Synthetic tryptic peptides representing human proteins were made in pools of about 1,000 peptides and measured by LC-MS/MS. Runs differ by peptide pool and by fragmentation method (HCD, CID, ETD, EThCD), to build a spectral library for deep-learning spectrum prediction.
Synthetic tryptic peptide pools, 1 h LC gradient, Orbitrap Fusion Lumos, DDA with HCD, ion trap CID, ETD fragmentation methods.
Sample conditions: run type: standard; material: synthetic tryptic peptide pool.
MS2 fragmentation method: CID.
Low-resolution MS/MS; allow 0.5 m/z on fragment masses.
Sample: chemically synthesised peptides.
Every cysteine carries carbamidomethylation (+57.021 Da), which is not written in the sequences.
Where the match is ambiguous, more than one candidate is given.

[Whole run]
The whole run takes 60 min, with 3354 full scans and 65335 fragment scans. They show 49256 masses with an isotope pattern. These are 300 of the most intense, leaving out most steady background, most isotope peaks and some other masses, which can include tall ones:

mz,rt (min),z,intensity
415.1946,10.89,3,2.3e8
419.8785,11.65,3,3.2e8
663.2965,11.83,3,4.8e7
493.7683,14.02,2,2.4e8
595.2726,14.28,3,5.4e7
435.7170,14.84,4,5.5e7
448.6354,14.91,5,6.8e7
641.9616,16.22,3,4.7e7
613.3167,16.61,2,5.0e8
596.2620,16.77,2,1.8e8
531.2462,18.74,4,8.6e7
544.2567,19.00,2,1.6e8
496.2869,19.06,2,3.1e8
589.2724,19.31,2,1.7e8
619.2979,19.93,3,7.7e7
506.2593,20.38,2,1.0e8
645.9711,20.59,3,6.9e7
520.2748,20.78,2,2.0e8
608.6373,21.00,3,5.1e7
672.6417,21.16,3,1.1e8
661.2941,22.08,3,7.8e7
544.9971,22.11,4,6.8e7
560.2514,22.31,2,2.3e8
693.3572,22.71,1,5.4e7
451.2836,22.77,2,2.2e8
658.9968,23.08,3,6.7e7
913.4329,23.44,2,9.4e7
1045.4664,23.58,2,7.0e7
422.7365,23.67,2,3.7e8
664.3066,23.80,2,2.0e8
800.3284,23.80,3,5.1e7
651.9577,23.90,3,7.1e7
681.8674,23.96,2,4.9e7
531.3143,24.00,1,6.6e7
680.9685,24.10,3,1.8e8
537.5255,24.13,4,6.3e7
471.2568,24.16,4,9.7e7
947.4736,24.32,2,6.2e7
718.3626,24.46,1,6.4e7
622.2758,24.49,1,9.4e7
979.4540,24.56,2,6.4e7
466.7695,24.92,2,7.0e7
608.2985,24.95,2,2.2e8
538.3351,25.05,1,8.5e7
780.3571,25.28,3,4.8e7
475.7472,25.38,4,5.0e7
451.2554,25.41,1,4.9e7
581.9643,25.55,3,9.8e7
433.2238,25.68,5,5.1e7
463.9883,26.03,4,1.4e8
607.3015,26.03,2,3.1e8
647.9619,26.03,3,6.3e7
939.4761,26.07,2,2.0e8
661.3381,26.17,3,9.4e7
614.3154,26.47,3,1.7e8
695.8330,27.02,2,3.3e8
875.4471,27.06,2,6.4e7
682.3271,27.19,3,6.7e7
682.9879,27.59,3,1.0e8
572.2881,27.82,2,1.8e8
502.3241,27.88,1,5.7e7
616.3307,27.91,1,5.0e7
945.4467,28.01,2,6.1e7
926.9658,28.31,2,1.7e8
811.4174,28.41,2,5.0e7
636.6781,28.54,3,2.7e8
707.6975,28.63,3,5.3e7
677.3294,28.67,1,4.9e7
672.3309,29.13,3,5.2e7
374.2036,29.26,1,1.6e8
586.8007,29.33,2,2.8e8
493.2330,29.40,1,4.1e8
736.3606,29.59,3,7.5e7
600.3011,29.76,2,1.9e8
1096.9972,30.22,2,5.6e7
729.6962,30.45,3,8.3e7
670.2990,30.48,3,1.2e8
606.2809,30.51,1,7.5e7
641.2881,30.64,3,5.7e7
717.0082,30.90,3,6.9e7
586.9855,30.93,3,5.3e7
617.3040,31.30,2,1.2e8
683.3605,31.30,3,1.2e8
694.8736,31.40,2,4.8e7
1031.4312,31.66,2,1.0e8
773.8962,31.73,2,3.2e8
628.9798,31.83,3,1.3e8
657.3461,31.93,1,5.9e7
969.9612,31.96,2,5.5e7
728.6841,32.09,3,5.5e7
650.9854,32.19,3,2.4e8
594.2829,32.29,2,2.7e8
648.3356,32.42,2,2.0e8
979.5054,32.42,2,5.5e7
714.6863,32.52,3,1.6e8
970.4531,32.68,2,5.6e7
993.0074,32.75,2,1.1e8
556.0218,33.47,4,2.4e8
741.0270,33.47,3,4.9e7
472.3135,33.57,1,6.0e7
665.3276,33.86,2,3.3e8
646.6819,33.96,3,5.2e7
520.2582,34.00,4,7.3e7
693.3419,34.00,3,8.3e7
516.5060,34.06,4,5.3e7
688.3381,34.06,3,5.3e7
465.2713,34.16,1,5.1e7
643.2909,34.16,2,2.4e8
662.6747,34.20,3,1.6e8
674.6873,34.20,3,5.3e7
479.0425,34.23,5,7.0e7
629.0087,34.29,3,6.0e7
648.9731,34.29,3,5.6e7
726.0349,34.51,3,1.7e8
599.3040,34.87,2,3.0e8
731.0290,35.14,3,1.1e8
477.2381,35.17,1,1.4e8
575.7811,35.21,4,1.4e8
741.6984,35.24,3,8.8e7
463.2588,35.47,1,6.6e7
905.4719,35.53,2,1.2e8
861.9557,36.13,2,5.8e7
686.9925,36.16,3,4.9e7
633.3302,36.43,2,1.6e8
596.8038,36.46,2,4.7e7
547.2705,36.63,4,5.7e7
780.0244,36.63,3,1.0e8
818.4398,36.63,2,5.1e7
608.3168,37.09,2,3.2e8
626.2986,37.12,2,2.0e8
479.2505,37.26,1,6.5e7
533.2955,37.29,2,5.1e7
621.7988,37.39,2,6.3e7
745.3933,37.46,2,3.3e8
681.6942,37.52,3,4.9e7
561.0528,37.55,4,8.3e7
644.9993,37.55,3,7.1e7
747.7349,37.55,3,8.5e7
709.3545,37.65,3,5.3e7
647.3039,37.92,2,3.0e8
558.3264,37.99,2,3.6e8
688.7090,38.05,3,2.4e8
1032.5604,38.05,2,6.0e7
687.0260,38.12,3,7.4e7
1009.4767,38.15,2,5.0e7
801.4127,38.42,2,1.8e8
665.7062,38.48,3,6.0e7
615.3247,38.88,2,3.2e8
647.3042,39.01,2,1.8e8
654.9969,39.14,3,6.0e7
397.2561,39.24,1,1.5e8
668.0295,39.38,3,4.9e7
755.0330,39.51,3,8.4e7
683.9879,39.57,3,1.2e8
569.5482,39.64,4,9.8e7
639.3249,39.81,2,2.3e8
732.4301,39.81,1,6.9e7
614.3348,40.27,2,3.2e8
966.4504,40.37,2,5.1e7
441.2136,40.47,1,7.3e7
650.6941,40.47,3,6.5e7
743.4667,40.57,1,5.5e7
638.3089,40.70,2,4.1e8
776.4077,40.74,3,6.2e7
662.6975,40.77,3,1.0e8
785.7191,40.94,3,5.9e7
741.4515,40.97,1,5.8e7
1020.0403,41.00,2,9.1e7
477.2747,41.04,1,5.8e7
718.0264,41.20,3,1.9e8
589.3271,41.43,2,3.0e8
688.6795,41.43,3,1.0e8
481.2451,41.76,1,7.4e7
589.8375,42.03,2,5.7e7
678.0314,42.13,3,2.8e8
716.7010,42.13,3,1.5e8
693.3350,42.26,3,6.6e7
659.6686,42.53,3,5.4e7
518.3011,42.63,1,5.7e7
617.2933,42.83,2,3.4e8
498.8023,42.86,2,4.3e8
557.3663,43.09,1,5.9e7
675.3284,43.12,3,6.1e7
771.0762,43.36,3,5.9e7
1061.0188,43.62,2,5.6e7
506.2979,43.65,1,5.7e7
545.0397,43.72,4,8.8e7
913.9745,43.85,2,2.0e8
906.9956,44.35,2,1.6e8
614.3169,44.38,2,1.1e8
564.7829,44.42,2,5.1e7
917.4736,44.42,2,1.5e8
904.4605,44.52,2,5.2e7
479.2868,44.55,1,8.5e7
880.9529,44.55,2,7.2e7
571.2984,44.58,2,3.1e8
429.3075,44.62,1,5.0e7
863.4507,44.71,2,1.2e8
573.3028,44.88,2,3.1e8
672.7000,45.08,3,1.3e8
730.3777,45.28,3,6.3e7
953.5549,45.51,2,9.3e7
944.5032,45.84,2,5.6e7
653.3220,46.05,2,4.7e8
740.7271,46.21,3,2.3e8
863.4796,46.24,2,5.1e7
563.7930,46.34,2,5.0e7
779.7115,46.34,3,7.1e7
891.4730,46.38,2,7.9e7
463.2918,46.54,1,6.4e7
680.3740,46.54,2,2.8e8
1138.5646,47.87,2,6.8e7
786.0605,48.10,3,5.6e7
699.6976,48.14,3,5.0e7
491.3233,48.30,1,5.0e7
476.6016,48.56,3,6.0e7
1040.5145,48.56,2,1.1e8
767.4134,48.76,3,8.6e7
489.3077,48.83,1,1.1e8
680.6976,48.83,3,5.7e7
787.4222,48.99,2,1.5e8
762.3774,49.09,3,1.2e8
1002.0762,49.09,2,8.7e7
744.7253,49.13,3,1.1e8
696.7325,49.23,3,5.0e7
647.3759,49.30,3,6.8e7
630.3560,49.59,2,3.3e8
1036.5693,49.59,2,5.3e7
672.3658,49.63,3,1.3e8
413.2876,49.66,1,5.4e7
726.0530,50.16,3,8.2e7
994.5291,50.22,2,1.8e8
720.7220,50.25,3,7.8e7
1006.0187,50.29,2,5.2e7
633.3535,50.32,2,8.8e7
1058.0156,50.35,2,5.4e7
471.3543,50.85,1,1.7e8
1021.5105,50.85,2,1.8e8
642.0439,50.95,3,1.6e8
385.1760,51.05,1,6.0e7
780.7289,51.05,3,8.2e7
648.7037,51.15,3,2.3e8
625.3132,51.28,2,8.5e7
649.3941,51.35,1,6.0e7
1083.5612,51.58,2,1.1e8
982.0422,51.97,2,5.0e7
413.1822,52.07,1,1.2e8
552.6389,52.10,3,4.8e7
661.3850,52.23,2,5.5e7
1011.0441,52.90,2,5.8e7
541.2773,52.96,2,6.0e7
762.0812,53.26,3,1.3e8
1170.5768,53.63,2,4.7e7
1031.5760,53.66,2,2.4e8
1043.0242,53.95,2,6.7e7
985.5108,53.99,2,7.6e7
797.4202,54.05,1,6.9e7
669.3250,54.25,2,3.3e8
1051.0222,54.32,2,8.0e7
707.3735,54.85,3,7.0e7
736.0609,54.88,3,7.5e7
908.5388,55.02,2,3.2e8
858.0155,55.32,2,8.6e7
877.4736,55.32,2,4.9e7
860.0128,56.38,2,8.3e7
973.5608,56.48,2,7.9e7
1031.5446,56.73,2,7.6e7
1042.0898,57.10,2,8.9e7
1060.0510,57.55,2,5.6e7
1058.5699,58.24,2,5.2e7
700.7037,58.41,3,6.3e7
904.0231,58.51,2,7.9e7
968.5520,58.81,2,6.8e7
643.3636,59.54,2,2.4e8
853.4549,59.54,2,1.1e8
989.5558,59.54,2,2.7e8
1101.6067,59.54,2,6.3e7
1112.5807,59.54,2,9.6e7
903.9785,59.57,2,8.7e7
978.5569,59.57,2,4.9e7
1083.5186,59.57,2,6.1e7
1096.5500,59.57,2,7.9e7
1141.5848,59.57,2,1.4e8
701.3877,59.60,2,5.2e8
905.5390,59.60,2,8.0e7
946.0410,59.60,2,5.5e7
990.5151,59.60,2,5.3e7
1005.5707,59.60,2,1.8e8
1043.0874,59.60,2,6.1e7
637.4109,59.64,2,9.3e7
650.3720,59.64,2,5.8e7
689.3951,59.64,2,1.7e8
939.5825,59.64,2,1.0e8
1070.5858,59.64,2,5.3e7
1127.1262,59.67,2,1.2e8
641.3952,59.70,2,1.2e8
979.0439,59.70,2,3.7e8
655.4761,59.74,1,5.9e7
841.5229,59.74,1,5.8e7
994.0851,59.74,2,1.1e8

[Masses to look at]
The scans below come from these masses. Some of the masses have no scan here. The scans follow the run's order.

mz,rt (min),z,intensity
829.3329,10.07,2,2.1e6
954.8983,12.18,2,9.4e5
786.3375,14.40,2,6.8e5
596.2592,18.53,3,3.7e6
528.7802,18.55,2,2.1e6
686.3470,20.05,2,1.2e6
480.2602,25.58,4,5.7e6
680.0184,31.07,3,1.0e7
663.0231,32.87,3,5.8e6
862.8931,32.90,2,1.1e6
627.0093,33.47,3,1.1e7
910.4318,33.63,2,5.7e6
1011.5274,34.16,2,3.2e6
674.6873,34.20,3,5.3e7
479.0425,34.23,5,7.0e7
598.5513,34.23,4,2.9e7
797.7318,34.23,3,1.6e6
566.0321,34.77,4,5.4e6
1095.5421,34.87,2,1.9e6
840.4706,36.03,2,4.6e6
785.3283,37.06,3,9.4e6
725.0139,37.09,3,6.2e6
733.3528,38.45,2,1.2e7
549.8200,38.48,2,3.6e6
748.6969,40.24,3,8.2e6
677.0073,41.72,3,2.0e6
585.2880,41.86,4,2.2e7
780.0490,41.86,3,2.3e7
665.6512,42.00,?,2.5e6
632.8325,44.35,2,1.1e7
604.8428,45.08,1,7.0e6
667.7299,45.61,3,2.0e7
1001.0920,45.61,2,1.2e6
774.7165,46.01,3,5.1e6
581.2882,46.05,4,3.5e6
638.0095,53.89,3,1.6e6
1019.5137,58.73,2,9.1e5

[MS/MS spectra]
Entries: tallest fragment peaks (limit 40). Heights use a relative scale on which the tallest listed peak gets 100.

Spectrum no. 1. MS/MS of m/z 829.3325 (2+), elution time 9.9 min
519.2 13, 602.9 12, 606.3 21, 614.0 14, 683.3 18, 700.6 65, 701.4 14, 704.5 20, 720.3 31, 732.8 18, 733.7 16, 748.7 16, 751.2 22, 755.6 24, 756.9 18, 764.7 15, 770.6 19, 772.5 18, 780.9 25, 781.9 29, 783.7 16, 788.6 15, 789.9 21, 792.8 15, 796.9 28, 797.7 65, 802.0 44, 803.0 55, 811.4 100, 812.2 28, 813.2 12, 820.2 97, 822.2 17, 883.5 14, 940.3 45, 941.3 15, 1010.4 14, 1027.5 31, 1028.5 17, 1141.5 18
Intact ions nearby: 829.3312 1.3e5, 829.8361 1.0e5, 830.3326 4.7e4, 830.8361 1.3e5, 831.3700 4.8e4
Marked peaks: 519.2: y4 | 606.3: y5 | 720.3: y6 | 820.2: precursor-H2O²⁺ | 883.5: y7 | 940.3: y8 | 941.3: y8+i | 1027.5: y9 | 1028.5: y9+i | 1141.5: y10
Ranking:
1) ESGNENSGYNSDEQK | 0.99

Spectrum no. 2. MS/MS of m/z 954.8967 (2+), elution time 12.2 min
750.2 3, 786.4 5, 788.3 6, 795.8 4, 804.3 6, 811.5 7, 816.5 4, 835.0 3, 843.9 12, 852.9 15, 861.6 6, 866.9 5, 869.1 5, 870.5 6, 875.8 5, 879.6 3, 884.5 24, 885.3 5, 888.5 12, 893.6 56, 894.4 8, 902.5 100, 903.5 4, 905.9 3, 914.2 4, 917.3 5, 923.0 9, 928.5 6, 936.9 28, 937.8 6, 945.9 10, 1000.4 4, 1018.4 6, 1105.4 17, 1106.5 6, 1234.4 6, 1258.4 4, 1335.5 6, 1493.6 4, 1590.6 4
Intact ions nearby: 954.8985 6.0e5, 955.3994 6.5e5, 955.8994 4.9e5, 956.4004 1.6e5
Marked peaks: 788.3: y7 | 804.3: b8 | 843.9: b16-H2O²⁺ | 852.9: b16²⁺ | 893.6: b17-H2O²⁺ | 902.5: b17²⁺ | 917.3: y8 | 945.9: precursor-H2O²⁺ | 1000.4: y9-H2O | 1018.4: y9 | 1105.4: y10 | 1106.5: y10+i | 1234.4: y11 | 1258.4: b12 | 1335.5: y12 | 1493.6: y14 | 1590.6: b15
Ranking:
1) ATDQGTTESTEHM(+15.99)GQNVS | 0.99

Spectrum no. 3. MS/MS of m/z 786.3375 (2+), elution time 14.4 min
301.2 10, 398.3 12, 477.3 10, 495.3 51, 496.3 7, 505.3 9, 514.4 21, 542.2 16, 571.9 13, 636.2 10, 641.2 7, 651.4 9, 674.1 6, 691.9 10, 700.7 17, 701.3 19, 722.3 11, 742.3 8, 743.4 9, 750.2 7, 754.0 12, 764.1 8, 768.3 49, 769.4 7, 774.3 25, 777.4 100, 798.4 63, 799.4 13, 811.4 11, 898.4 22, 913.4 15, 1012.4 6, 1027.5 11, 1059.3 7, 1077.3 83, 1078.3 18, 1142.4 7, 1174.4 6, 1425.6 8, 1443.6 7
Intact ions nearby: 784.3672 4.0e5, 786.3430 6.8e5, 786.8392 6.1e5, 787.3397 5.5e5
Marked peaks: 542.2: b5-H2O | 641.2: b6-H2O | 701.3: y7 | 774.3: b7 | 777.4: precursor-H2O²⁺ | 798.4: y8 | 799.4: y8+i | 913.4: y9 | 1012.4: y10 | 1425.6: b14
Ranking:
1) EAEDDVDPGHSSSVK | 0.90

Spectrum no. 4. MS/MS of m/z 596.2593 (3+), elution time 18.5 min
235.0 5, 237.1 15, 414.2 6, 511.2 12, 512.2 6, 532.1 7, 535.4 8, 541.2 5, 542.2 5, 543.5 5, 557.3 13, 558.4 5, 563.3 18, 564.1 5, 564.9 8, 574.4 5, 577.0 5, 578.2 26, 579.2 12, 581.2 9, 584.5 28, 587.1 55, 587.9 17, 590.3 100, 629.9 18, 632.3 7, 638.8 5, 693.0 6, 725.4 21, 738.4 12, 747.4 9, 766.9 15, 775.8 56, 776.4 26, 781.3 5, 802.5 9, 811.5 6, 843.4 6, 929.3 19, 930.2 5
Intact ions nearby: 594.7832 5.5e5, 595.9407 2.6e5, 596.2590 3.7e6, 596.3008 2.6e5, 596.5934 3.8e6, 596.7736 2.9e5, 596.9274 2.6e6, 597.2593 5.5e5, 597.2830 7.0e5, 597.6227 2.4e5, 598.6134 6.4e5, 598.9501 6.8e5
Marked peaks: 237.1: b2 | 414.2: b8-H2O²⁺ | 511.2: y4 | 563.3: y15³⁺ | 581.2: b11²⁺ | 590.3: precursor-H2O³⁺ | 629.9: b12-H2O²⁺ | 632.3: y11²⁺ | 638.8: b12²⁺ | 725.4: y13²⁺ | 738.4: b14-H2O²⁺ | 747.4: b14²⁺ | 766.9: y14-H2O²⁺ | 775.8: y14²⁺ | 802.5: b15-H2O²⁺ | 811.5: b15²⁺ | 843.4: y7
Ranking:
1) VHTGESPHVCGDCGKF | 0.99

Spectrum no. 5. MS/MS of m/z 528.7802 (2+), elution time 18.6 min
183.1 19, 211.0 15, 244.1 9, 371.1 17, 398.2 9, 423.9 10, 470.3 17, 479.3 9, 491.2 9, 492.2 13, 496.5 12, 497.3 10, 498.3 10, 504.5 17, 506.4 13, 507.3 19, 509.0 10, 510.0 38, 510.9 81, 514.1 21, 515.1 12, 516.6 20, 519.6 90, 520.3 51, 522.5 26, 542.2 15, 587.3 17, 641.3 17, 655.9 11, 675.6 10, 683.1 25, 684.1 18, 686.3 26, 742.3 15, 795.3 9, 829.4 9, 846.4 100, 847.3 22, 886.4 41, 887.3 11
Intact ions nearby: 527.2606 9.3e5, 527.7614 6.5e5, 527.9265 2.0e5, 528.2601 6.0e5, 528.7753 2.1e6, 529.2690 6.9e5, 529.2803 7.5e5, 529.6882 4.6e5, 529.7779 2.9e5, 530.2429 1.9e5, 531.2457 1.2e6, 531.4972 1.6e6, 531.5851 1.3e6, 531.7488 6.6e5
Marked peaks: 183.1: a2 | 211.0: b2 | 244.1: y2 | 371.1: b3 | 423.9: y7²⁺ | 470.3: b4 | 519.6: precursor-H2O²⁺ | 587.3: y5 | 686.3: y6 | 795.3: b7-H2O | 829.4: y7-NH3 | 846.4: y7 | 847.3: y7+i
Ranking:
1) PICVQNTPK | 0.99

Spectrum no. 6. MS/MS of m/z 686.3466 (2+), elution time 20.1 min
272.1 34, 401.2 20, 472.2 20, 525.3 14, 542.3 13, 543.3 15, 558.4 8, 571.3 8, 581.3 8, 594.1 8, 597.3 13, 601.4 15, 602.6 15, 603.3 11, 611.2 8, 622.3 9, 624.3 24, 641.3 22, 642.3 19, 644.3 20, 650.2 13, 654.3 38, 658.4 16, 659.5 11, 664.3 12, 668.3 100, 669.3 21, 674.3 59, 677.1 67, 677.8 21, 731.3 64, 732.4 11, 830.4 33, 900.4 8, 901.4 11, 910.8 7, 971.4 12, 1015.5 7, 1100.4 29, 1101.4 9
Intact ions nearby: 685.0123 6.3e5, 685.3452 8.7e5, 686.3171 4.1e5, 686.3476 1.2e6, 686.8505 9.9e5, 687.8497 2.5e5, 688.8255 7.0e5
Marked peaks: 272.1: y2 | 401.2: y3 | 472.2: y4 | 525.3: b6-NH3 or y5-H2O | 542.3: b6 | 543.3: y5 | 601.4: y12²⁺ | 624.3: b7-NH3 | 641.3: b7 | 644.3: y6 | 677.1: precursor-H2O²⁺ | 731.3: y7 | 732.4: y7+i | 830.4: y8 | 900.4: b10 | 901.4: y9 | 971.4: b11 | 1015.5: y10 | 1100.4: b12 | 1101.4: b12+i
Ranking:
1) VAADNAVSTAAEPR | 0.99

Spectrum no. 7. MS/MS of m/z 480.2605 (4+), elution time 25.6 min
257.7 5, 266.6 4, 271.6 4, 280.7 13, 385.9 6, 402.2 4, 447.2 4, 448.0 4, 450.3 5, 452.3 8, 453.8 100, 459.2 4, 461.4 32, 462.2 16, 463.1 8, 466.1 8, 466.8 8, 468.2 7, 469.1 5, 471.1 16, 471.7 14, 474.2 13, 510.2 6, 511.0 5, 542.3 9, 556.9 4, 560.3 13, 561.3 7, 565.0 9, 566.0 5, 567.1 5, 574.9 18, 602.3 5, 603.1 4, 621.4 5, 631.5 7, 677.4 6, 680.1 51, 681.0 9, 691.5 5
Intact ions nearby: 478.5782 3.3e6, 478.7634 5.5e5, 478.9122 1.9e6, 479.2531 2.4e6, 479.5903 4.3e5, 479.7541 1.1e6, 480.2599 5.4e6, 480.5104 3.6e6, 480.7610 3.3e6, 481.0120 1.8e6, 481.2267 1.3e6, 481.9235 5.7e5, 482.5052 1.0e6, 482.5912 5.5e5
Marked peaks: 280.7: b5²⁺ | 450.3: b8²⁺ | 453.8: y12³⁺ | 466.8: y8²⁺ | 474.2: y4-NH3 | 542.3: b5-H2O | 560.3: b5 | 565.0: b11²⁺ | 574.9: y10²⁺ | 621.4: b12²⁺ | 631.5: y11²⁺ | 677.4: y5 | 680.1: y12²⁺
Ranking:
1) HTHIAPLESAAIWSKEK | 0.90

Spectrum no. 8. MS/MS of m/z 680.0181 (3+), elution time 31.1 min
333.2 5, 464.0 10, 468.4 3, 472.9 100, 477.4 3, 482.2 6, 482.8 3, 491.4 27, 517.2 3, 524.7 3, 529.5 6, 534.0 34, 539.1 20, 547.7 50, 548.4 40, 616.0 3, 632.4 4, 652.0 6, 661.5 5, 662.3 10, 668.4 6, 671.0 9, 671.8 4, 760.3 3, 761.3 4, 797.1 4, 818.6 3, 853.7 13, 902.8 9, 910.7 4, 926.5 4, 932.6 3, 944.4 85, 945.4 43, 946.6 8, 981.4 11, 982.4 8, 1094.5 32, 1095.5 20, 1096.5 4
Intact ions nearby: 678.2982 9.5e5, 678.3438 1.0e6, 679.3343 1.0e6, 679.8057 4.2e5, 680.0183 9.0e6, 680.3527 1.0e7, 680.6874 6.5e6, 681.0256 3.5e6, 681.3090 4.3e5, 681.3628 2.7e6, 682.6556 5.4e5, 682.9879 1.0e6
Marked peaks: 333.2: y3 | 464.0: y9-H2O²⁺ | 472.9: y9²⁺ | 482.2: b9-H2O²⁺ | 491.4: b9²⁺ | 517.2: y5 | 529.5: y10²⁺ | 539.1: b10-H2O²⁺ or b10-NH3²⁺ | 547.7: b10²⁺ | 632.4: y6 | 760.3: y7 | 761.3: b14²⁺ | 797.1: b15²⁺ | 853.7: b16²⁺ | 902.8: y17²⁺ | 926.5: y9-H2O | 932.6: b18²⁺ | 944.4: y9 | 945.4: y9+i | 981.4: b9 | 982.4: b9+i | 1094.5: b10 | 1095.5: b10+i
Ranking:
1) SM(+15.99)PLHQISAIPSQDAISAR | 0.98

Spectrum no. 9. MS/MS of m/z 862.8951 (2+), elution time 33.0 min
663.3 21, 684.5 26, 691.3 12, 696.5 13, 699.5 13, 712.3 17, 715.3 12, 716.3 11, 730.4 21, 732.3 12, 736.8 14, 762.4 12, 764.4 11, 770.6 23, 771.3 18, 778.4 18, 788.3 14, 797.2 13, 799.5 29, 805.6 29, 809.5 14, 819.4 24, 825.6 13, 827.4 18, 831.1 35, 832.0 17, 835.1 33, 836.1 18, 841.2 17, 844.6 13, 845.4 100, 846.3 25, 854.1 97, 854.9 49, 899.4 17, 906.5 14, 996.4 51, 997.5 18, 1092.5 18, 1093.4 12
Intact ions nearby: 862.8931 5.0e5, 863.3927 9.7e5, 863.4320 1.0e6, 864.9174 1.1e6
Marked peaks: 663.3: y6 | 684.5: y11²⁺ | 778.4: y7 | 805.6: y13²⁺ | 819.4: b6 | 854.1: precursor-H2O²⁺ | 906.5: y8 | 1092.5: y9 | 1093.4: y9+i
Ranking:
1) DLEFQWKDGETNDK | 0.99

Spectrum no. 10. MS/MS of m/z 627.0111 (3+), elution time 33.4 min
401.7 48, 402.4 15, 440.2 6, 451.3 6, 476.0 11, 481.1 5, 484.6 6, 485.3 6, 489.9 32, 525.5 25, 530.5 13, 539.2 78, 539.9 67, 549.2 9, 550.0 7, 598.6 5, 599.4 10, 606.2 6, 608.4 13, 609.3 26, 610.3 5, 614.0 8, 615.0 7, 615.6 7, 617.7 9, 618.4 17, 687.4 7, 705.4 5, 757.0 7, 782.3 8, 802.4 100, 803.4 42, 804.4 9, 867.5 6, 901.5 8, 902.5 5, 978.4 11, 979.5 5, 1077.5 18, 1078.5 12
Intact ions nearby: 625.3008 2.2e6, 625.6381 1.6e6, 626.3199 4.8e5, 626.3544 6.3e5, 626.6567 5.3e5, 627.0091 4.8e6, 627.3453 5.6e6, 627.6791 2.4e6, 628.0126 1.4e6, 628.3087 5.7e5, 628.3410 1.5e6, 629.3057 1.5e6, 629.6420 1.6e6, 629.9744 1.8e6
Marked peaks: 401.7: y8²⁺ | 440.2: b8²⁺ | 451.3: y9²⁺ | 489.9: b9²⁺ | 530.5: b10-H2O²⁺ | 539.2: b10²⁺ | 549.2: y11²⁺ | 618.4: y6 | 687.4: y7-H2O | 705.4: y7 | 782.3: b7 | 802.4: y8 | 803.4: y8+i | 901.5: y9 | 902.5: y9+i | 978.4: b9 | 979.5: b9+i | 1077.5: b10 | 1078.5: b10+i
Ranking:
1) VHQICSGPVVPSLSTAVK | 0.90

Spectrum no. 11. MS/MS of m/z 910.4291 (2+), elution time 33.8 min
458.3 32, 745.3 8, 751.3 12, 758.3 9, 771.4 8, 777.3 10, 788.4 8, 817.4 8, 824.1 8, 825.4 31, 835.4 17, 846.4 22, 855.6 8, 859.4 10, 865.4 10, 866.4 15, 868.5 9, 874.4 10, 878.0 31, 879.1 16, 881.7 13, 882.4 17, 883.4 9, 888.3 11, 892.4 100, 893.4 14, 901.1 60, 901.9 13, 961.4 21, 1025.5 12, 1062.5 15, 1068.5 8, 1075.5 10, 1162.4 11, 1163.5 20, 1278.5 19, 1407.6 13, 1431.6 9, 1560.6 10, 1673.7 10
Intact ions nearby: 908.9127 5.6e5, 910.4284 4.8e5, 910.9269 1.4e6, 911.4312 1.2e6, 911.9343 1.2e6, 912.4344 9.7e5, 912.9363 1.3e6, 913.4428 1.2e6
Marked peaks: 758.3: b7 | 825.4: y14²⁺ | 846.4: y7 | 859.4: b8 | 901.1: precursor-H2O²⁺ | 961.4: y8 | 1062.5: y9 | 1163.5: y10 | 1278.5: y11 | 1407.6: y12 | 1431.6: b13 | 1560.6: b14 | 1673.7: b15
Ranking:
1) AVLEEDTTDDDNLELK | 0.99

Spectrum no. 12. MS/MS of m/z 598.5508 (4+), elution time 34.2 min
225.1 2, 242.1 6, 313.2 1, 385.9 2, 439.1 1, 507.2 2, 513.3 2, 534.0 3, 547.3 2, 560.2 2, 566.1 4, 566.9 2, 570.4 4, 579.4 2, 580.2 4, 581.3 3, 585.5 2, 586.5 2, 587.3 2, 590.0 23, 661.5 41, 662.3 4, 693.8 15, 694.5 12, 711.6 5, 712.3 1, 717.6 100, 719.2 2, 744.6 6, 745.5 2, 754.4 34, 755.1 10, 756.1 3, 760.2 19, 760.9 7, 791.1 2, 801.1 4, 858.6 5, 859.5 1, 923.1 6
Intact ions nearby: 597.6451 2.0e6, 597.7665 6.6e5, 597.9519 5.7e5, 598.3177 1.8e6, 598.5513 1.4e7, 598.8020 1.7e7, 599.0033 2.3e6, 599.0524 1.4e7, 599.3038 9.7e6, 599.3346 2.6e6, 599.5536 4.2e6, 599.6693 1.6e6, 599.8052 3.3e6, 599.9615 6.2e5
Marked peaks: 242.1: b2 | 313.2: b3 | 534.0: y8²⁺ | 547.3: b5 | 661.5: y15³⁺ | 693.8: y10²⁺ or y16³⁺ | 717.6: y17³⁺ | 744.6: y11²⁺ | 754.4: y18-H2O³⁺ or y18-NH3³⁺ | 760.2: y18³⁺ | 801.1: y12²⁺ | 858.6: y13²⁺ | 923.1: y14²⁺
Ranking:
1) IQAPHEDLTCCPQRFLHLR | 0.99

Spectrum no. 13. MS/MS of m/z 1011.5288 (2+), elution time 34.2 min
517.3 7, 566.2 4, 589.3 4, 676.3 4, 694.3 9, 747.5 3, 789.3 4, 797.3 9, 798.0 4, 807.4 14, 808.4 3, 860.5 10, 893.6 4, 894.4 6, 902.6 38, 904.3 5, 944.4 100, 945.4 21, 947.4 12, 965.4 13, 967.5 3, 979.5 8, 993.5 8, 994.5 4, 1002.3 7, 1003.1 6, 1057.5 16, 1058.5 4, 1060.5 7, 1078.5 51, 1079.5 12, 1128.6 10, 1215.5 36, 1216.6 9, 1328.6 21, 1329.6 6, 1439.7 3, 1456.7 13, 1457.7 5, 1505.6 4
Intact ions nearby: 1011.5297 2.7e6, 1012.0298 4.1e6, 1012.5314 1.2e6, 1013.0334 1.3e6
Against scan 8, the neutral mass is about 15.99 Da lighter. The peaks in common include scan 8's y5, y9 and y17²⁺. Moved by the same mass: scan 8's b9 to 965.4, b10 to 1078.5.
Marked peaks: 517.3: y5 | 566.2: b5 | 676.3: b6-H2O | 694.3: b6 | 789.3: b7-H2O | 797.3: y15²⁺ | 807.4: b7 | 808.4: b7+i | 893.6: y17-H2O²⁺ | 894.4: b8 | 902.6: y17²⁺ | 944.4: y9 | 945.4: y9+i | 947.4: b9-H2O | 965.4: b9 | 1057.5: y10 | 1058.5: y10+i | 1060.5: b10-H2O | 1078.5: b10 | 1079.5: b10+i | 1128.6: y11 | 1215.5: y12 | 1216.6: y12+i | 1328.6: y13 | 1329.6: y13+i | 1439.7: y14-NH3 | 1456.7: y14 | 1457.7: y14+i | 1505.6: b14
Ranking:
1) SMPLHQISAIPSQDAISAR | 0.99

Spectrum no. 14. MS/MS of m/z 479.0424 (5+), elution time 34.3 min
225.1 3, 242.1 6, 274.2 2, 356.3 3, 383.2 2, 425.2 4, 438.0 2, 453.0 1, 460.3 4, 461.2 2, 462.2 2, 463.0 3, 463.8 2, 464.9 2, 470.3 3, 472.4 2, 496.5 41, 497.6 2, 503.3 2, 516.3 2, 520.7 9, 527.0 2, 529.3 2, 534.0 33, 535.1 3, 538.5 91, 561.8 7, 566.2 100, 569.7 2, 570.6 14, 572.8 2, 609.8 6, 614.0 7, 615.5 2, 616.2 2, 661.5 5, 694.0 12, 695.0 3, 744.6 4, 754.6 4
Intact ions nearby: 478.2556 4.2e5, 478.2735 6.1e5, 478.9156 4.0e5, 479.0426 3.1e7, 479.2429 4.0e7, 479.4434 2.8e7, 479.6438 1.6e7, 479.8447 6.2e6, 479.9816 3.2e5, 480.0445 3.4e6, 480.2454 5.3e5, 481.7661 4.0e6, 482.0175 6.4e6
The same neutral mass as scan 12, at another charge and at about the same time. Recurring here: scan 12's b2, y8²⁺ and y11²⁺.
Marked peaks: 225.1: b2-NH3 | 242.1: b2 | 425.2: y3 | 496.5: y11³⁺ | 534.0: y8²⁺ | 538.5: y4 | 614.0: y9²⁺ | 694.0: y10²⁺ | 744.6: y11²⁺
Ranking:
1) IQAPHEDLTCCPQRFLHLR | 0.99

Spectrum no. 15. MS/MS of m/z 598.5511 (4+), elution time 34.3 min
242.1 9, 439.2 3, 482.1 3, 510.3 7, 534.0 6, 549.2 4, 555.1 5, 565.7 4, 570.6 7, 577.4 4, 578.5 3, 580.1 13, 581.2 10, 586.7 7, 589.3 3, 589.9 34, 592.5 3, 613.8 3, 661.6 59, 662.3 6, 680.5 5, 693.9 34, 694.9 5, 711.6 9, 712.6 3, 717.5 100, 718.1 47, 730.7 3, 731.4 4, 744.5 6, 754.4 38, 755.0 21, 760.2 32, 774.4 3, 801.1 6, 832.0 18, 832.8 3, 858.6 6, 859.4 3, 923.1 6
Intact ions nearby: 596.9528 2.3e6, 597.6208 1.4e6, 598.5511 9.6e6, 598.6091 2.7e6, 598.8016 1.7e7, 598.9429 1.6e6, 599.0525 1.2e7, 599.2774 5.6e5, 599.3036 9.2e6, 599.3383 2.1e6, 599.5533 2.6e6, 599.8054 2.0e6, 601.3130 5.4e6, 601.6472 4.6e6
The same neutral mass as scan 14, at another charge and at about the same time. The peaks in common include that scan's b2, y9²⁺ and y11²⁺.
Marked peaks: 242.1: b2 | 613.8: y9²⁺ | 661.6: y15³⁺ | 693.9: y10²⁺ or y16³⁺ | 711.6: b12²⁺ or y17-H2O³⁺ | 717.5: y17³⁺ | 744.5: y11²⁺ | 760.2: y18³⁺ | 801.1: y12²⁺ | 858.6: y13²⁺ | 923.1: y14²⁺
Ranking:
1) IQAPHEDLTCCPQRFLHLR | 0.99

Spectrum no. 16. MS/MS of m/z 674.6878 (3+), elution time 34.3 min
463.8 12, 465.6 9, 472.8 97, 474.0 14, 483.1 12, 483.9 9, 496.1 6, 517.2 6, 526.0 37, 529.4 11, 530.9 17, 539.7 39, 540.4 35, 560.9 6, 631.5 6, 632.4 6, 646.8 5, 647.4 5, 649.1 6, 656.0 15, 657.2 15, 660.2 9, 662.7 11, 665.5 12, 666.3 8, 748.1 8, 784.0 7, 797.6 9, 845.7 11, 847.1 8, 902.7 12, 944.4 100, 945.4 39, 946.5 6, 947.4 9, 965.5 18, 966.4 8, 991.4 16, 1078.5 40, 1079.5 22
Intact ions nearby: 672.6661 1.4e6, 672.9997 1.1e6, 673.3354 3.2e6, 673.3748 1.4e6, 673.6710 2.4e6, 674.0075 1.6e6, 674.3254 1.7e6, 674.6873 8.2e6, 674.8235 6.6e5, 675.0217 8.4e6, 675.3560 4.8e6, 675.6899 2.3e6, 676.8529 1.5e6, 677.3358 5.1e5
Same neutral mass as scan 13, in a different charge state and at about the same time. Shared peaks include scan 13's b9, b10, y5, y9, y15²⁺ and y17²⁺.
Marked peaks: 463.8: y9-H2O²⁺ | 472.8: y9²⁺ | 483.1: b9²⁺ | 517.2: y5 | 529.4: y10²⁺ | 530.9: b10-H2O²⁺ | 539.7: b10²⁺ | 632.4: y6 | 656.0: y13-H2O²⁺ | 666.3: a6 | 797.6: y15²⁺ | 845.7: b16²⁺ or y16-NH3²⁺ | 902.7: y17²⁺ | 944.4: y9 | 945.4: y9+i | 947.4: b9-H2O | 965.5: b9 | 966.4: b9+i | 1078.5: b10 | 1079.5: b10+i
Ranking:
1) SMPLHQISAIPSQDAISAR | 0.99

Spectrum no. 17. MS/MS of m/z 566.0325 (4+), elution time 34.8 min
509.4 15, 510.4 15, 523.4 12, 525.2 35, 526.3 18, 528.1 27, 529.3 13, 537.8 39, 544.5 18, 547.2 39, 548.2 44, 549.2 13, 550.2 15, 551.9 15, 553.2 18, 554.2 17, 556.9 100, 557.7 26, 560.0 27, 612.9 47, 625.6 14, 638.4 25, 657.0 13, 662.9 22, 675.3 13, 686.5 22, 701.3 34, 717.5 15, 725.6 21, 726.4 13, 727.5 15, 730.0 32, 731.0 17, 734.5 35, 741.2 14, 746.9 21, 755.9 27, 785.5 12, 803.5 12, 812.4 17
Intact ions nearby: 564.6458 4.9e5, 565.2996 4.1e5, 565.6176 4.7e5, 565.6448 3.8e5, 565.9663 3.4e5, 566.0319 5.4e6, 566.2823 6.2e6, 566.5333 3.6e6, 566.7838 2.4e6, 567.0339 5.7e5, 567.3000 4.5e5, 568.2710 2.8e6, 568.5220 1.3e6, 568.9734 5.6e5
Marked peaks: 525.2: y4 | 528.1: y9²⁺ | 547.2: b4 | 548.2: b9²⁺ | 612.9: y11²⁺ | 638.4: y5 | 675.3: b5 | 686.5: y12²⁺ | 701.3: y18³⁺ | 730.0: y13²⁺ | 755.9: b13²⁺ | 812.4: b14²⁺
Ranking:
1) CPECKQSFGLSSELLLHQK | 0.99

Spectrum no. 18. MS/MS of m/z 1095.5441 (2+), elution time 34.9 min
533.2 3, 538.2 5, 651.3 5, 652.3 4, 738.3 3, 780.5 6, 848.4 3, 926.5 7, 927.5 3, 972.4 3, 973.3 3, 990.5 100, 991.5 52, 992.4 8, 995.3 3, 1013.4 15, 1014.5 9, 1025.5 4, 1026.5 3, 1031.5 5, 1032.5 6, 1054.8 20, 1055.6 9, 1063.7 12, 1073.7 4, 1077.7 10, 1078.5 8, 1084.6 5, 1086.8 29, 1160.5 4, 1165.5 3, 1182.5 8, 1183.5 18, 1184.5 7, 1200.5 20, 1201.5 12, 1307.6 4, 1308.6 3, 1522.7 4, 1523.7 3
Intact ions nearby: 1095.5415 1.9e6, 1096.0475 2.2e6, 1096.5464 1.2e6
Marked peaks: 538.2: b5-NH3 | 651.3: b6-NH3 | 738.3: b7-NH3 | 780.5: y6 | 972.4: y8-H2O | 990.5: y8 | 991.5: y8+i | 1013.4: b9-NH3 | 1014.5: b9-NH3+i | 1031.5: y18²⁺ | 1084.6: b10-NH3 | 1086.8: precursor-H2O²⁺ | 1160.5: y10 | 1182.5: b11-H2O | 1183.5: b11-NH3 | 1184.5: b11-NH3+i | 1200.5: b11 | 1201.5: b11+i | 1307.6: y11 | 1308.6: y11+i | 1522.7: y13 | 1523.7: y13+i
Ranking:
1) QPTIDLSQM(+15.99)AVPIQM(+15.99)TQEK | 0.90

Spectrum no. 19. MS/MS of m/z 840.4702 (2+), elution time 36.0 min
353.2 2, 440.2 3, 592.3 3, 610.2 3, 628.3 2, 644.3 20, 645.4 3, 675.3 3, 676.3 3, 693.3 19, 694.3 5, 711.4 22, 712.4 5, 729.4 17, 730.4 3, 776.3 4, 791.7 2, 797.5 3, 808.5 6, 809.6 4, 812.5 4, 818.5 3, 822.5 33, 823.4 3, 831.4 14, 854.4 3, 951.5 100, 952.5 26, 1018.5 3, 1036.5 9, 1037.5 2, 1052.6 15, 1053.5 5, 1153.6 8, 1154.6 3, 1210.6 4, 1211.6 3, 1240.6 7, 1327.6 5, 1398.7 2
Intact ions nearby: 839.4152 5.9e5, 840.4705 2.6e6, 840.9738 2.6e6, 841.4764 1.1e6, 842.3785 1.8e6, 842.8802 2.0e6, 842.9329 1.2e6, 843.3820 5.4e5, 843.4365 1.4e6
Marked peaks: 353.2: b4 | 440.2: b5 | 610.2: b7-H2O | 628.3: b7 | 644.3: y6 | 645.4: y6+i | 711.4: b8-H2O | 712.4: b8-H2O+i | 729.4: b8 | 730.4: b8+i | 831.4: precursor-H2O²⁺ | 854.4: y8 | 951.5: y9 | 952.5: y9+i | 1018.5: b11-H2O | 1036.5: b11 | 1037.5: b11+i | 1052.6: y10 | 1053.5: y10+i | 1153.6: y11 | 1154.6: y11+i | 1240.6: y12 | 1327.6: y13 | 1398.7: y14
Ranking:
1) PLAASSTTPPLPSSVVR | 0.99

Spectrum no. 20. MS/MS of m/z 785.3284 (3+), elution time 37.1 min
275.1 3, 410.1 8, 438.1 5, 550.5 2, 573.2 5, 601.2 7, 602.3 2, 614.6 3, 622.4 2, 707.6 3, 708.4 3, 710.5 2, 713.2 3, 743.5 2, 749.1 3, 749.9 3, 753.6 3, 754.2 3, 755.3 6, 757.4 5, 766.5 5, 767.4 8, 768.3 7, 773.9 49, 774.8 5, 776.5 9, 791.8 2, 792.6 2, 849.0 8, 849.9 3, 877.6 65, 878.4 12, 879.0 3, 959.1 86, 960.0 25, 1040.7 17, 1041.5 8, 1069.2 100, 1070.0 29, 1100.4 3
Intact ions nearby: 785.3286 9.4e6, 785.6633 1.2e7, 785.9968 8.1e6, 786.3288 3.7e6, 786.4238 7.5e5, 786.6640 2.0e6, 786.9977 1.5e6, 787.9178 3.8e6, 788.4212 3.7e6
Marked peaks: 275.1: b3 | 438.1: b4 | 573.2: a5 | 601.2: b5 | 602.3: b5+i | 743.5: y11²⁺ | 754.2: b7-H2O | 755.3: b7-NH3 | 791.8: y12²⁺ | 849.0: y13²⁺ | 877.6: y14²⁺ | 959.1: y15²⁺ | 1040.7: y16²⁺ | 1069.2: y17²⁺ | 1100.4: y8
Ranking:
1) GCGYYGNPAWQGFCSKCWR | 0.99

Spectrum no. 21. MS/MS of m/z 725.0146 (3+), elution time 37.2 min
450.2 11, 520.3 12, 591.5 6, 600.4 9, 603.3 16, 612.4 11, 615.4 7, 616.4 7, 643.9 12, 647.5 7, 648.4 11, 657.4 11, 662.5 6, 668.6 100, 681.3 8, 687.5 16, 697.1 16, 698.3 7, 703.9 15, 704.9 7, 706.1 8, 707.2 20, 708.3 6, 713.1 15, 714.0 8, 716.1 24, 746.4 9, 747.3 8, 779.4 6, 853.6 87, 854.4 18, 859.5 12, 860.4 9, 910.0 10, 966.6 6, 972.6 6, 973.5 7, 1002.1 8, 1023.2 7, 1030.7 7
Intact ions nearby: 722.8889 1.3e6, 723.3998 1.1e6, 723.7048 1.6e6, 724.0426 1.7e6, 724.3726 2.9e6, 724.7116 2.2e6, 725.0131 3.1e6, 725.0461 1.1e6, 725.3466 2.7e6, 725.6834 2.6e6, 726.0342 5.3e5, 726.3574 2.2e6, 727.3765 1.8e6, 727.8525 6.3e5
Marked peaks: 450.2: b5-H2O | 520.3: y8²⁺ | 600.4: y9²⁺ | 603.3: y5 | 643.9: y10²⁺ | 668.6: y17³⁺ | 687.5: y18³⁺ | 706.1: b13²⁺ | 746.4: y6-NH3 | 853.6: y14²⁺ | 910.0: y15²⁺ | 1002.1: y17²⁺ | 1030.7: y18²⁺
Ranking:
1) LGPSIPNAHSCEM(+15.99)CILVMK | 0.70
2) LGPSIPNAHSCEMCILVM(+15.99)K | 0.30
The site of the modification is ambiguous.

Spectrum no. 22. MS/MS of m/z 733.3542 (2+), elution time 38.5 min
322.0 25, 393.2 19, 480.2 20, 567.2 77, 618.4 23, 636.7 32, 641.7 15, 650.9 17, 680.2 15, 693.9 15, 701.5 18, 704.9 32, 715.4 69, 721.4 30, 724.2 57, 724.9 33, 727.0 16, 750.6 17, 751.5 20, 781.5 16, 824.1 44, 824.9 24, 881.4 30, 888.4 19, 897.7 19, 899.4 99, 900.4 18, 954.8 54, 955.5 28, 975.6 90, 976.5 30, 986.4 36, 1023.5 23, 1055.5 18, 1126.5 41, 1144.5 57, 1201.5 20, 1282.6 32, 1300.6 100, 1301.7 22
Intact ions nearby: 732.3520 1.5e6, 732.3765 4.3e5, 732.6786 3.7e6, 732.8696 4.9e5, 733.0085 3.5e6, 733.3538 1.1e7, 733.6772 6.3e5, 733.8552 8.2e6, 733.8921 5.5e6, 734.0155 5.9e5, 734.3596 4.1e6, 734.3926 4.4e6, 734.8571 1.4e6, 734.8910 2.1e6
Marked peaks: 322.0: y3 | 393.2: y4 | 480.2: y5 | 567.2: y6 | 618.4: y12²⁺ | 650.9: b13²⁺ | 680.2: y7 | 715.4: b6 | 724.2: precursor-H2O²⁺ | 751.5: y8 | 881.4: b8-H2O | 888.4: y9 | 899.4: b8 | 900.4: b8+i | 986.4: b9 | 1055.5: b10-H2O | 1126.5: b11-H2O | 1144.5: b11 | 1201.5: b12 | 1282.6: b13-H2O | 1300.6: b13 | 1301.7: b13+i
Ranking:
1) ETSFIHAISSAGVM(+15.99) | 0.99

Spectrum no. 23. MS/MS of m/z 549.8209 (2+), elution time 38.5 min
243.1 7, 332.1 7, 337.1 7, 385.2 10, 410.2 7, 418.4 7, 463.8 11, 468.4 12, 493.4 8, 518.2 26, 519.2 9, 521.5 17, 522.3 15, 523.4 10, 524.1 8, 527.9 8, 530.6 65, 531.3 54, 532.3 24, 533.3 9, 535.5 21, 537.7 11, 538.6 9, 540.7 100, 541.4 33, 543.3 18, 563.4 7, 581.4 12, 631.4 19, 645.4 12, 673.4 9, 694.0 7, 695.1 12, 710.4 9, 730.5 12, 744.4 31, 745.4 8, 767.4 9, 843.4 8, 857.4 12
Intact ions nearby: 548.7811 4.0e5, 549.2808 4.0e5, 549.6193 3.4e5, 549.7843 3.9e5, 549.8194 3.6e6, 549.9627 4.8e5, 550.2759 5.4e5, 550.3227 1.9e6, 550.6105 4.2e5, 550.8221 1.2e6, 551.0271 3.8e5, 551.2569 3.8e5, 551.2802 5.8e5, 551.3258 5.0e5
Marked peaks: 243.1: y2-H2O | 332.1: y3 | 337.1: b4-H2O | 468.4: b5 | 518.2: y4 | 519.2: y4+i | 540.7: precursor-H2O²⁺ | 563.4: b6-H2O | 581.4: b6 | 631.4: y5 | 744.4: y6 | 745.4: y6+i | 767.4: b7 | 843.4: y7
Ranking:
1) PGTVLLWANK | 0.99

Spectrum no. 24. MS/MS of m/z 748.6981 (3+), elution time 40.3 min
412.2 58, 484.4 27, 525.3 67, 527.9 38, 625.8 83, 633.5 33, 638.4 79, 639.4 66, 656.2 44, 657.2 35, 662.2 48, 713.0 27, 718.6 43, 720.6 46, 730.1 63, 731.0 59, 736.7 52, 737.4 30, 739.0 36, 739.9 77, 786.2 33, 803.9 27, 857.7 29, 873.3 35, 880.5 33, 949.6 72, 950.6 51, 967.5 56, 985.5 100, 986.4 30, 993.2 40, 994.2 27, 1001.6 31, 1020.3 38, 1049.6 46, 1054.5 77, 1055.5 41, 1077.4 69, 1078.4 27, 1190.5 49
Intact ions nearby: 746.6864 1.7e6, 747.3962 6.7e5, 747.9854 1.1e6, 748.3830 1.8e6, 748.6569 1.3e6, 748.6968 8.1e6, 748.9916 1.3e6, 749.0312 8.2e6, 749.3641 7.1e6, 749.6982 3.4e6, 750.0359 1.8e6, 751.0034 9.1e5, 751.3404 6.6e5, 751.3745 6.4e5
Relative to scan 17, the neutral mass is about 17.03 Da lighter. Recurring here: that scan's y4, y5, y9²⁺ and y13²⁺. Moved by the same mass, divided by the ion's charge: that scan's b14²⁺ to 803.9.
Marked peaks: 412.2: y3 | 484.4: y8²⁺ | 525.3: y4 | 527.9: y9²⁺ | 638.4: y5 | 730.1: y13²⁺ | 786.2: b6 | 803.9: b14²⁺ | 873.3: b7 | 880.5: y7 | 967.5: y8 | 985.5: b17²⁺ | 1020.3: b8 | 1049.6: b18²⁺ | 1054.5: y9 | 1055.5: y9+i | 1077.4: b9 | 1078.4: b9+i | 1190.5: b10
Ranking:
1) CPECKQ(-17.03)SFGLSSELLLHQK | 0.70
2) another sequence or form | 0.30

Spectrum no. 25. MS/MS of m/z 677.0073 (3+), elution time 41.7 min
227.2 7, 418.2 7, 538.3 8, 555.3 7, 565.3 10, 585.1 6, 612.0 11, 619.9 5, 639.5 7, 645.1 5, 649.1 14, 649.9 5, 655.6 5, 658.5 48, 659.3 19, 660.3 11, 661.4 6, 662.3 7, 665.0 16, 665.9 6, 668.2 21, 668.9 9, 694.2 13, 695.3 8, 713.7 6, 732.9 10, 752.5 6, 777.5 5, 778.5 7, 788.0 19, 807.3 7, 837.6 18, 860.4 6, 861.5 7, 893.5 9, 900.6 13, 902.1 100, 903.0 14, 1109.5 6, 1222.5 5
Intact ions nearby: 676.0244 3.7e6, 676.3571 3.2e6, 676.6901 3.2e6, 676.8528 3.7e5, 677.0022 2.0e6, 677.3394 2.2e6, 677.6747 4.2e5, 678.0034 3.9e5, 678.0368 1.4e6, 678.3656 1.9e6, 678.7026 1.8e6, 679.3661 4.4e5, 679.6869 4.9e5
Marked peaks: 227.2: b2 | 418.2: y3 | 555.3: b10²⁺ | 565.3: y4 | 612.0: b11²⁺ | 639.5: y16³⁺ | 668.2: b12²⁺ | 694.2: y5 | 695.3: y5+i | 732.9: b13²⁺ | 752.5: y12²⁺ | 788.0: y13²⁺ | 807.3: y6 | 837.6: y14²⁺ | 902.1: y15²⁺ | 1109.5: b10 | 1222.5: b11
Ranking:
1) LIEVAEMHGELIEFNER | 0.99

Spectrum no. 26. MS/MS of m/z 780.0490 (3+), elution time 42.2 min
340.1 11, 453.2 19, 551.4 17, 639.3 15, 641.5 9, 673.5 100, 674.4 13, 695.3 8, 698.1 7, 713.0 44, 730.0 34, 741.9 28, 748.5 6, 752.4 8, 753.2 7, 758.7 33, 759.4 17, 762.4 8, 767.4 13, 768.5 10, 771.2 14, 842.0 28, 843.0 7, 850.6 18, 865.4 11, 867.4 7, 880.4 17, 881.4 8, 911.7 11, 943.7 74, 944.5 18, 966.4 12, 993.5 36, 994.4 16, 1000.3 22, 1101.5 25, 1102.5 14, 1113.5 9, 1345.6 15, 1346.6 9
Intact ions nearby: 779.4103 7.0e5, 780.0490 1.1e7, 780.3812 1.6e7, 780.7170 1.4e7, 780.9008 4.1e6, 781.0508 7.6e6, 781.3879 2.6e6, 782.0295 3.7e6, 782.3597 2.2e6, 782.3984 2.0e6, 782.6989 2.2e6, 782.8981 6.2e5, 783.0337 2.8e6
Marked peaks: 340.1: b3 | 453.2: b4 | 551.4: y9²⁺ | 639.3: b5 | 673.5: y11²⁺ | 713.0: y17³⁺ | 730.0: y12²⁺ | 741.9: y18³⁺ | 767.4: b6 | 850.6: y14²⁺ | 867.4: y7 | 880.4: b7 | 881.4: b7+i | 943.7: y15²⁺ | 993.5: b8 | 994.4: b8+i | 1000.3: y16²⁺ | 1101.5: y9 | 1102.5: y9+i | 1345.6: y11 | 1346.6: y11+i
Ranking:
1) DSHLWQLLPM(+15.99)PHAEYEVTR | 0.90

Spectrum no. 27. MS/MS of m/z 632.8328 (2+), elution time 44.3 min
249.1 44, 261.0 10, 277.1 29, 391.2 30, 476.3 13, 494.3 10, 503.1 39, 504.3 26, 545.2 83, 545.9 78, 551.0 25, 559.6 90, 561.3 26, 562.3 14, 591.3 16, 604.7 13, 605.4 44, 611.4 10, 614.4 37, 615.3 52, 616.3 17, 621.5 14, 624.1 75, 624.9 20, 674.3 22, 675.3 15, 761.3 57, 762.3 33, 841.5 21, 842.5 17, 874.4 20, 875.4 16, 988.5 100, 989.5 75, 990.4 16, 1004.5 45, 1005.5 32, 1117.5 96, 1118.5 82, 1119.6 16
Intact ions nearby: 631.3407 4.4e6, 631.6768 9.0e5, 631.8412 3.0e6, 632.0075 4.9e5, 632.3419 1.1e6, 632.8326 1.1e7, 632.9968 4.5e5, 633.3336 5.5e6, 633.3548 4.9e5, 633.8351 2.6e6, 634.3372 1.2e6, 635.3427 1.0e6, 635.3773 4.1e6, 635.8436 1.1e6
Marked peaks: 249.1: a2 | 261.0: y2 | 277.1: b2 | 391.2: b3 | 476.3: a4 | 504.3: b4 | 561.3: y4 | 591.3: b5 | 624.1: precursor-H2O²⁺ | 674.3: y5 | 761.3: y6 | 762.3: y6+i | 841.5: b7 | 874.4: y7 | 988.5: y8 | 989.5: y8+i | 1004.5: b8 | 1005.5: b8+i | 1117.5: b9 | 1118.5: b9+i
Ranking:
1) YINLSLHYLE | 0.99

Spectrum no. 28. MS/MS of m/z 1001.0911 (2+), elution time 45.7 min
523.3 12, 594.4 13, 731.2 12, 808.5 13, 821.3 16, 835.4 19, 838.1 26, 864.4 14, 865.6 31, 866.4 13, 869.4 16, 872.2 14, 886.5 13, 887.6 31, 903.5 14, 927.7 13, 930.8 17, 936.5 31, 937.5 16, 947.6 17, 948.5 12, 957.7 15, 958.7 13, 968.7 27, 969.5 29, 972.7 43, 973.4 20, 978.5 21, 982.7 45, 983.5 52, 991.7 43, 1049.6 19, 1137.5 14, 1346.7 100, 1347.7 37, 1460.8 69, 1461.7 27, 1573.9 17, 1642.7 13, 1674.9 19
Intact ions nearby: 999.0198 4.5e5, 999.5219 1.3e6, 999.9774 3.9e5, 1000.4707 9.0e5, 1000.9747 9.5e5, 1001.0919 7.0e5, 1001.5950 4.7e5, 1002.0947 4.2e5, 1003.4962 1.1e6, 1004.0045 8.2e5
Marked peaks: 523.3: b5-H2O | 594.4: y5 | 731.2: y13²⁺ | 821.3: b8-H2O | 835.4: y7 | 838.1: y15²⁺ | 887.6: y16²⁺ | 936.5: y8 | 937.5: y8+i | 991.7: precursor-H2O²⁺ | 1049.6: y9 | 1346.7: y12 | 1347.7: y12+i | 1460.8: y13 | 1461.7: y13+i | 1573.9: y14 | 1674.9: y15
Ranking:
1) NLVTINPSIITLKYGNLK | 0.99

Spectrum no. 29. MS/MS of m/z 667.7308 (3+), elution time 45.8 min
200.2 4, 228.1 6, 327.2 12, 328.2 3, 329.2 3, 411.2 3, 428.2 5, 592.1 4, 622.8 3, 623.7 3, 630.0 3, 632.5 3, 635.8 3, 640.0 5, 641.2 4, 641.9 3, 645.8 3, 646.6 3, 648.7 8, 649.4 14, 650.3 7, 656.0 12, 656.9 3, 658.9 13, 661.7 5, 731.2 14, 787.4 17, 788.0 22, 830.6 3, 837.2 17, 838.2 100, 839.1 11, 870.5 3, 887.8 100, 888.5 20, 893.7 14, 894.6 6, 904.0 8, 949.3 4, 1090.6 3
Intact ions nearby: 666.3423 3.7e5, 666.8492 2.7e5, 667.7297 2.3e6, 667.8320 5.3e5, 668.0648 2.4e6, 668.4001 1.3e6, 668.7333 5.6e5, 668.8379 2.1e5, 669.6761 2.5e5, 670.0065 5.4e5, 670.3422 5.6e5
The same neutral mass as scan 28, in a different charge state and at about the same time. Recurring here: that scan's y13²⁺, y15²⁺ and y16²⁺.
Marked peaks: 200.2: a2 | 228.1: b2 | 327.2: b3 | 411.2: b4-NH3 | 428.2: b4 | 592.1: y16³⁺ | 731.2: y13²⁺ | 787.4: y14²⁺ | 838.2: y15²⁺ | 887.8: y16²⁺
Ranking:
1) NLVTINPSIITLKYGNLK | 0.90

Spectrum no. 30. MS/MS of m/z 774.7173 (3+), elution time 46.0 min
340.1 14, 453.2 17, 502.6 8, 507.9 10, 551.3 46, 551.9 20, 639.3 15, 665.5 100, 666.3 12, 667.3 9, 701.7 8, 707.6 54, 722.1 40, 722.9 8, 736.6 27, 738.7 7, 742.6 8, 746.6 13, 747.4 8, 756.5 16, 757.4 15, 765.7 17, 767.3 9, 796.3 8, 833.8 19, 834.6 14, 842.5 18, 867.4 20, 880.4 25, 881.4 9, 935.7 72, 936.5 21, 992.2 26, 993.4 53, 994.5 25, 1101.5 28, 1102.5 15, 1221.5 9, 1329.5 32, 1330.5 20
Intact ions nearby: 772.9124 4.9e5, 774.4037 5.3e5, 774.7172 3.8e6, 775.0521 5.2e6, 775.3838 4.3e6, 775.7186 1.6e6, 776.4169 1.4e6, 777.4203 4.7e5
Relative to scan 26, the neutral mass is about 16.00 Da lighter. Recurring here: that scan's b4, b5, b6, b7, b8, y7, y9 and y9²⁺. Shifted by that mass, divided by the ion's charge: that scan's y11 to 1329.5, y11²⁺ to 665.5, y12²⁺ to 722.1, y14²⁺ to 842.5, y15²⁺ to 935.7.
Marked peaks: 340.1: b3 | 453.2: b4 | 502.6: y8²⁺ | 551.3: y9²⁺ | 639.3: b5 | 665.5: y11²⁺ | 667.3: y5 | 707.6: y17³⁺ | 722.1: y12²⁺ | 736.6: y18³⁺ | 767.3: b6 | 796.3: y6 | 842.5: y14²⁺ | 867.4: y7 | 880.4: b7 | 881.4: b7+i | 935.7: y15²⁺ | 992.2: y16²⁺ | 993.4: b8 | 994.5: b8+i | 1101.5: y9 | 1102.5: y9+i | 1221.5: b10 | 1329.5: y11 | 1330.5: y11+i
Ranking:
1) DSHLWQLLPMPHAEYEVTR | 0.99

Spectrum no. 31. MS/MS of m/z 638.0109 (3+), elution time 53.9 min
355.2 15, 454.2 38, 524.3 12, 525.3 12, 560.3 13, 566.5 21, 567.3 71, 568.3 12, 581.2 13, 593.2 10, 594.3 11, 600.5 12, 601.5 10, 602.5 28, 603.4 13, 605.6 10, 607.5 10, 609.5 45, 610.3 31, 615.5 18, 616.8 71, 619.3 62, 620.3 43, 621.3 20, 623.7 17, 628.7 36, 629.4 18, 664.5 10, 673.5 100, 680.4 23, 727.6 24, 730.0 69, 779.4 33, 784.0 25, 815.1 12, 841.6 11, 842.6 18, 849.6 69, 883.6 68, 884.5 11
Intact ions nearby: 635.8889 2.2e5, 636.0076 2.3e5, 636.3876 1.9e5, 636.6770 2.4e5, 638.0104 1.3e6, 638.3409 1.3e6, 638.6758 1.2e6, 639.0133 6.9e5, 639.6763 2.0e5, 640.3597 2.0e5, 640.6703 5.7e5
Marked peaks: 355.2: y3 | 454.2: y4 | 560.3: b9²⁺ | 567.3: y5 | 568.3: y5+i | 616.8: b10²⁺ | 664.5: b11-H2O²⁺ | 673.5: b11²⁺ | 680.4: y6 | 727.6: y12²⁺ | 730.0: b12²⁺ | 779.4: b13²⁺ | 784.0: y13²⁺ | 815.1: b14²⁺ | 849.6: y14²⁺ | 883.6: b15²⁺
Ranking:
1) DVMLENFRNLLLVAHQ | 0.99

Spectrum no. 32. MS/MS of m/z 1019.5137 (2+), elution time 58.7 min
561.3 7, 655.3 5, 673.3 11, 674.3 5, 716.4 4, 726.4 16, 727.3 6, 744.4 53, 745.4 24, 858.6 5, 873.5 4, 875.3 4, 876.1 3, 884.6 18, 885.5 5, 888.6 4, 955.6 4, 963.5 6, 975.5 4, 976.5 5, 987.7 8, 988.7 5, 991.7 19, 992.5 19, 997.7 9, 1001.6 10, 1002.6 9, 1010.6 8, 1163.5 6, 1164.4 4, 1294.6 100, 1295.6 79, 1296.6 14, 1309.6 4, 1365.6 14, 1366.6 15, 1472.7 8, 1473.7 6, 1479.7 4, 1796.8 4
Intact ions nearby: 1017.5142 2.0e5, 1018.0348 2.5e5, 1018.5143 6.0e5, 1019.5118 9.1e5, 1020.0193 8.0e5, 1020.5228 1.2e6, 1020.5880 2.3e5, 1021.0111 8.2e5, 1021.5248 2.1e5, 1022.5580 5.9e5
Marked peaks: 655.3: b6-H2O | 673.3: b6 | 674.3: b6+i | 716.4: a7 | 726.4: b7-H2O | 744.4: b7 | 745.4: b7+i | 885.5: y7 | 1010.6: precursor-H2O²⁺ | 1294.6: y11 | 1295.6: y11+i | 1365.6: y12 | 1366.6: y12+i
Ranking:
1) SDFPLLAPPTNYGLYEQL | 0.60
2) another sequence or form | 0.40

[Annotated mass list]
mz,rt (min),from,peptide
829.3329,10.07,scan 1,ESGNENSGYNSDEQK
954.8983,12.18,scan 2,ATDQGTTESTEHM(+15.99)GQNVS
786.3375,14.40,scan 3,EAEDDVDPGHSSSVK
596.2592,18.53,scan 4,VHTGESPHVCGDCGKF
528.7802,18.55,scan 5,PICVQNTPK
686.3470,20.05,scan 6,VAADNAVSTAAEPR
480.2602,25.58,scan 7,HTHIAPLESAAIWSKEK
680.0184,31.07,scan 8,SM(+15.99)PLHQISAIPSQDAISAR
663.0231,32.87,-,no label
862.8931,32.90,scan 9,DLEFQWKDGETNDK
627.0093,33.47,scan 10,VHQICSGPVVPSLSTAVK
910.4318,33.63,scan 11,AVLEEDTTDDDNLELK
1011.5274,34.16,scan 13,SMPLHQISAIPSQDAISAR
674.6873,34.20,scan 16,SMPLHQISAIPSQDAISAR
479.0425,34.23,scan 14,IQAPHEDLTCCPQRFLHLR
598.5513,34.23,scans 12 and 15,IQAPHEDLTCCPQRFLHLR
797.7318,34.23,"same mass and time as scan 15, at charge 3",IQAPHEDLTCCPQRFLHLR
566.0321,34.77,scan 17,CPECKQSFGLSSELLLHQK
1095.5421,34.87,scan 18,QPTIDLSQM(+15.99)AVPIQM(+15.99)TQEK
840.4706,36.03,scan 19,PLAASSTTPPLPSSVVR
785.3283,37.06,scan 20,GCGYYGNPAWQGFCSKCWR
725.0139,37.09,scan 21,LGPSIPNAHSCEM(+15.99)CILVMK (site uncertain)
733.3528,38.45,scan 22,ETSFIHAISSAGVM(+15.99)
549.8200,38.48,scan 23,PGTVLLWANK
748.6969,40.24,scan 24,CPECKQ(-17.03)SFGLSSELLLHQK (uncertain)
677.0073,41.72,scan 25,LIEVAEMHGELIEFNER
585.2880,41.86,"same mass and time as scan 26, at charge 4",DSHLWQLLPM(+15.99)PHAEYEVTR
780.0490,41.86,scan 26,DSHLWQLLPM(+15.99)PHAEYEVTR
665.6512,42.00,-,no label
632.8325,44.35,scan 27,YINLSLHYLE
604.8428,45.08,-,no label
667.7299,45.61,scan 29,NLVTINPSIITLKYGNLK
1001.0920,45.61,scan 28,NLVTINPSIITLKYGNLK
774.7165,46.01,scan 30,DSHLWQLLPMPHAEYEVTR
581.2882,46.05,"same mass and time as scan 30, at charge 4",DSHLWQLLPMPHAEYEVTR
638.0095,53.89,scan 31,DVMLENFRNLLLVAHQ
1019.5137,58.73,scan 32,SDFPLLAPPTNYGLYEQL (uncertain)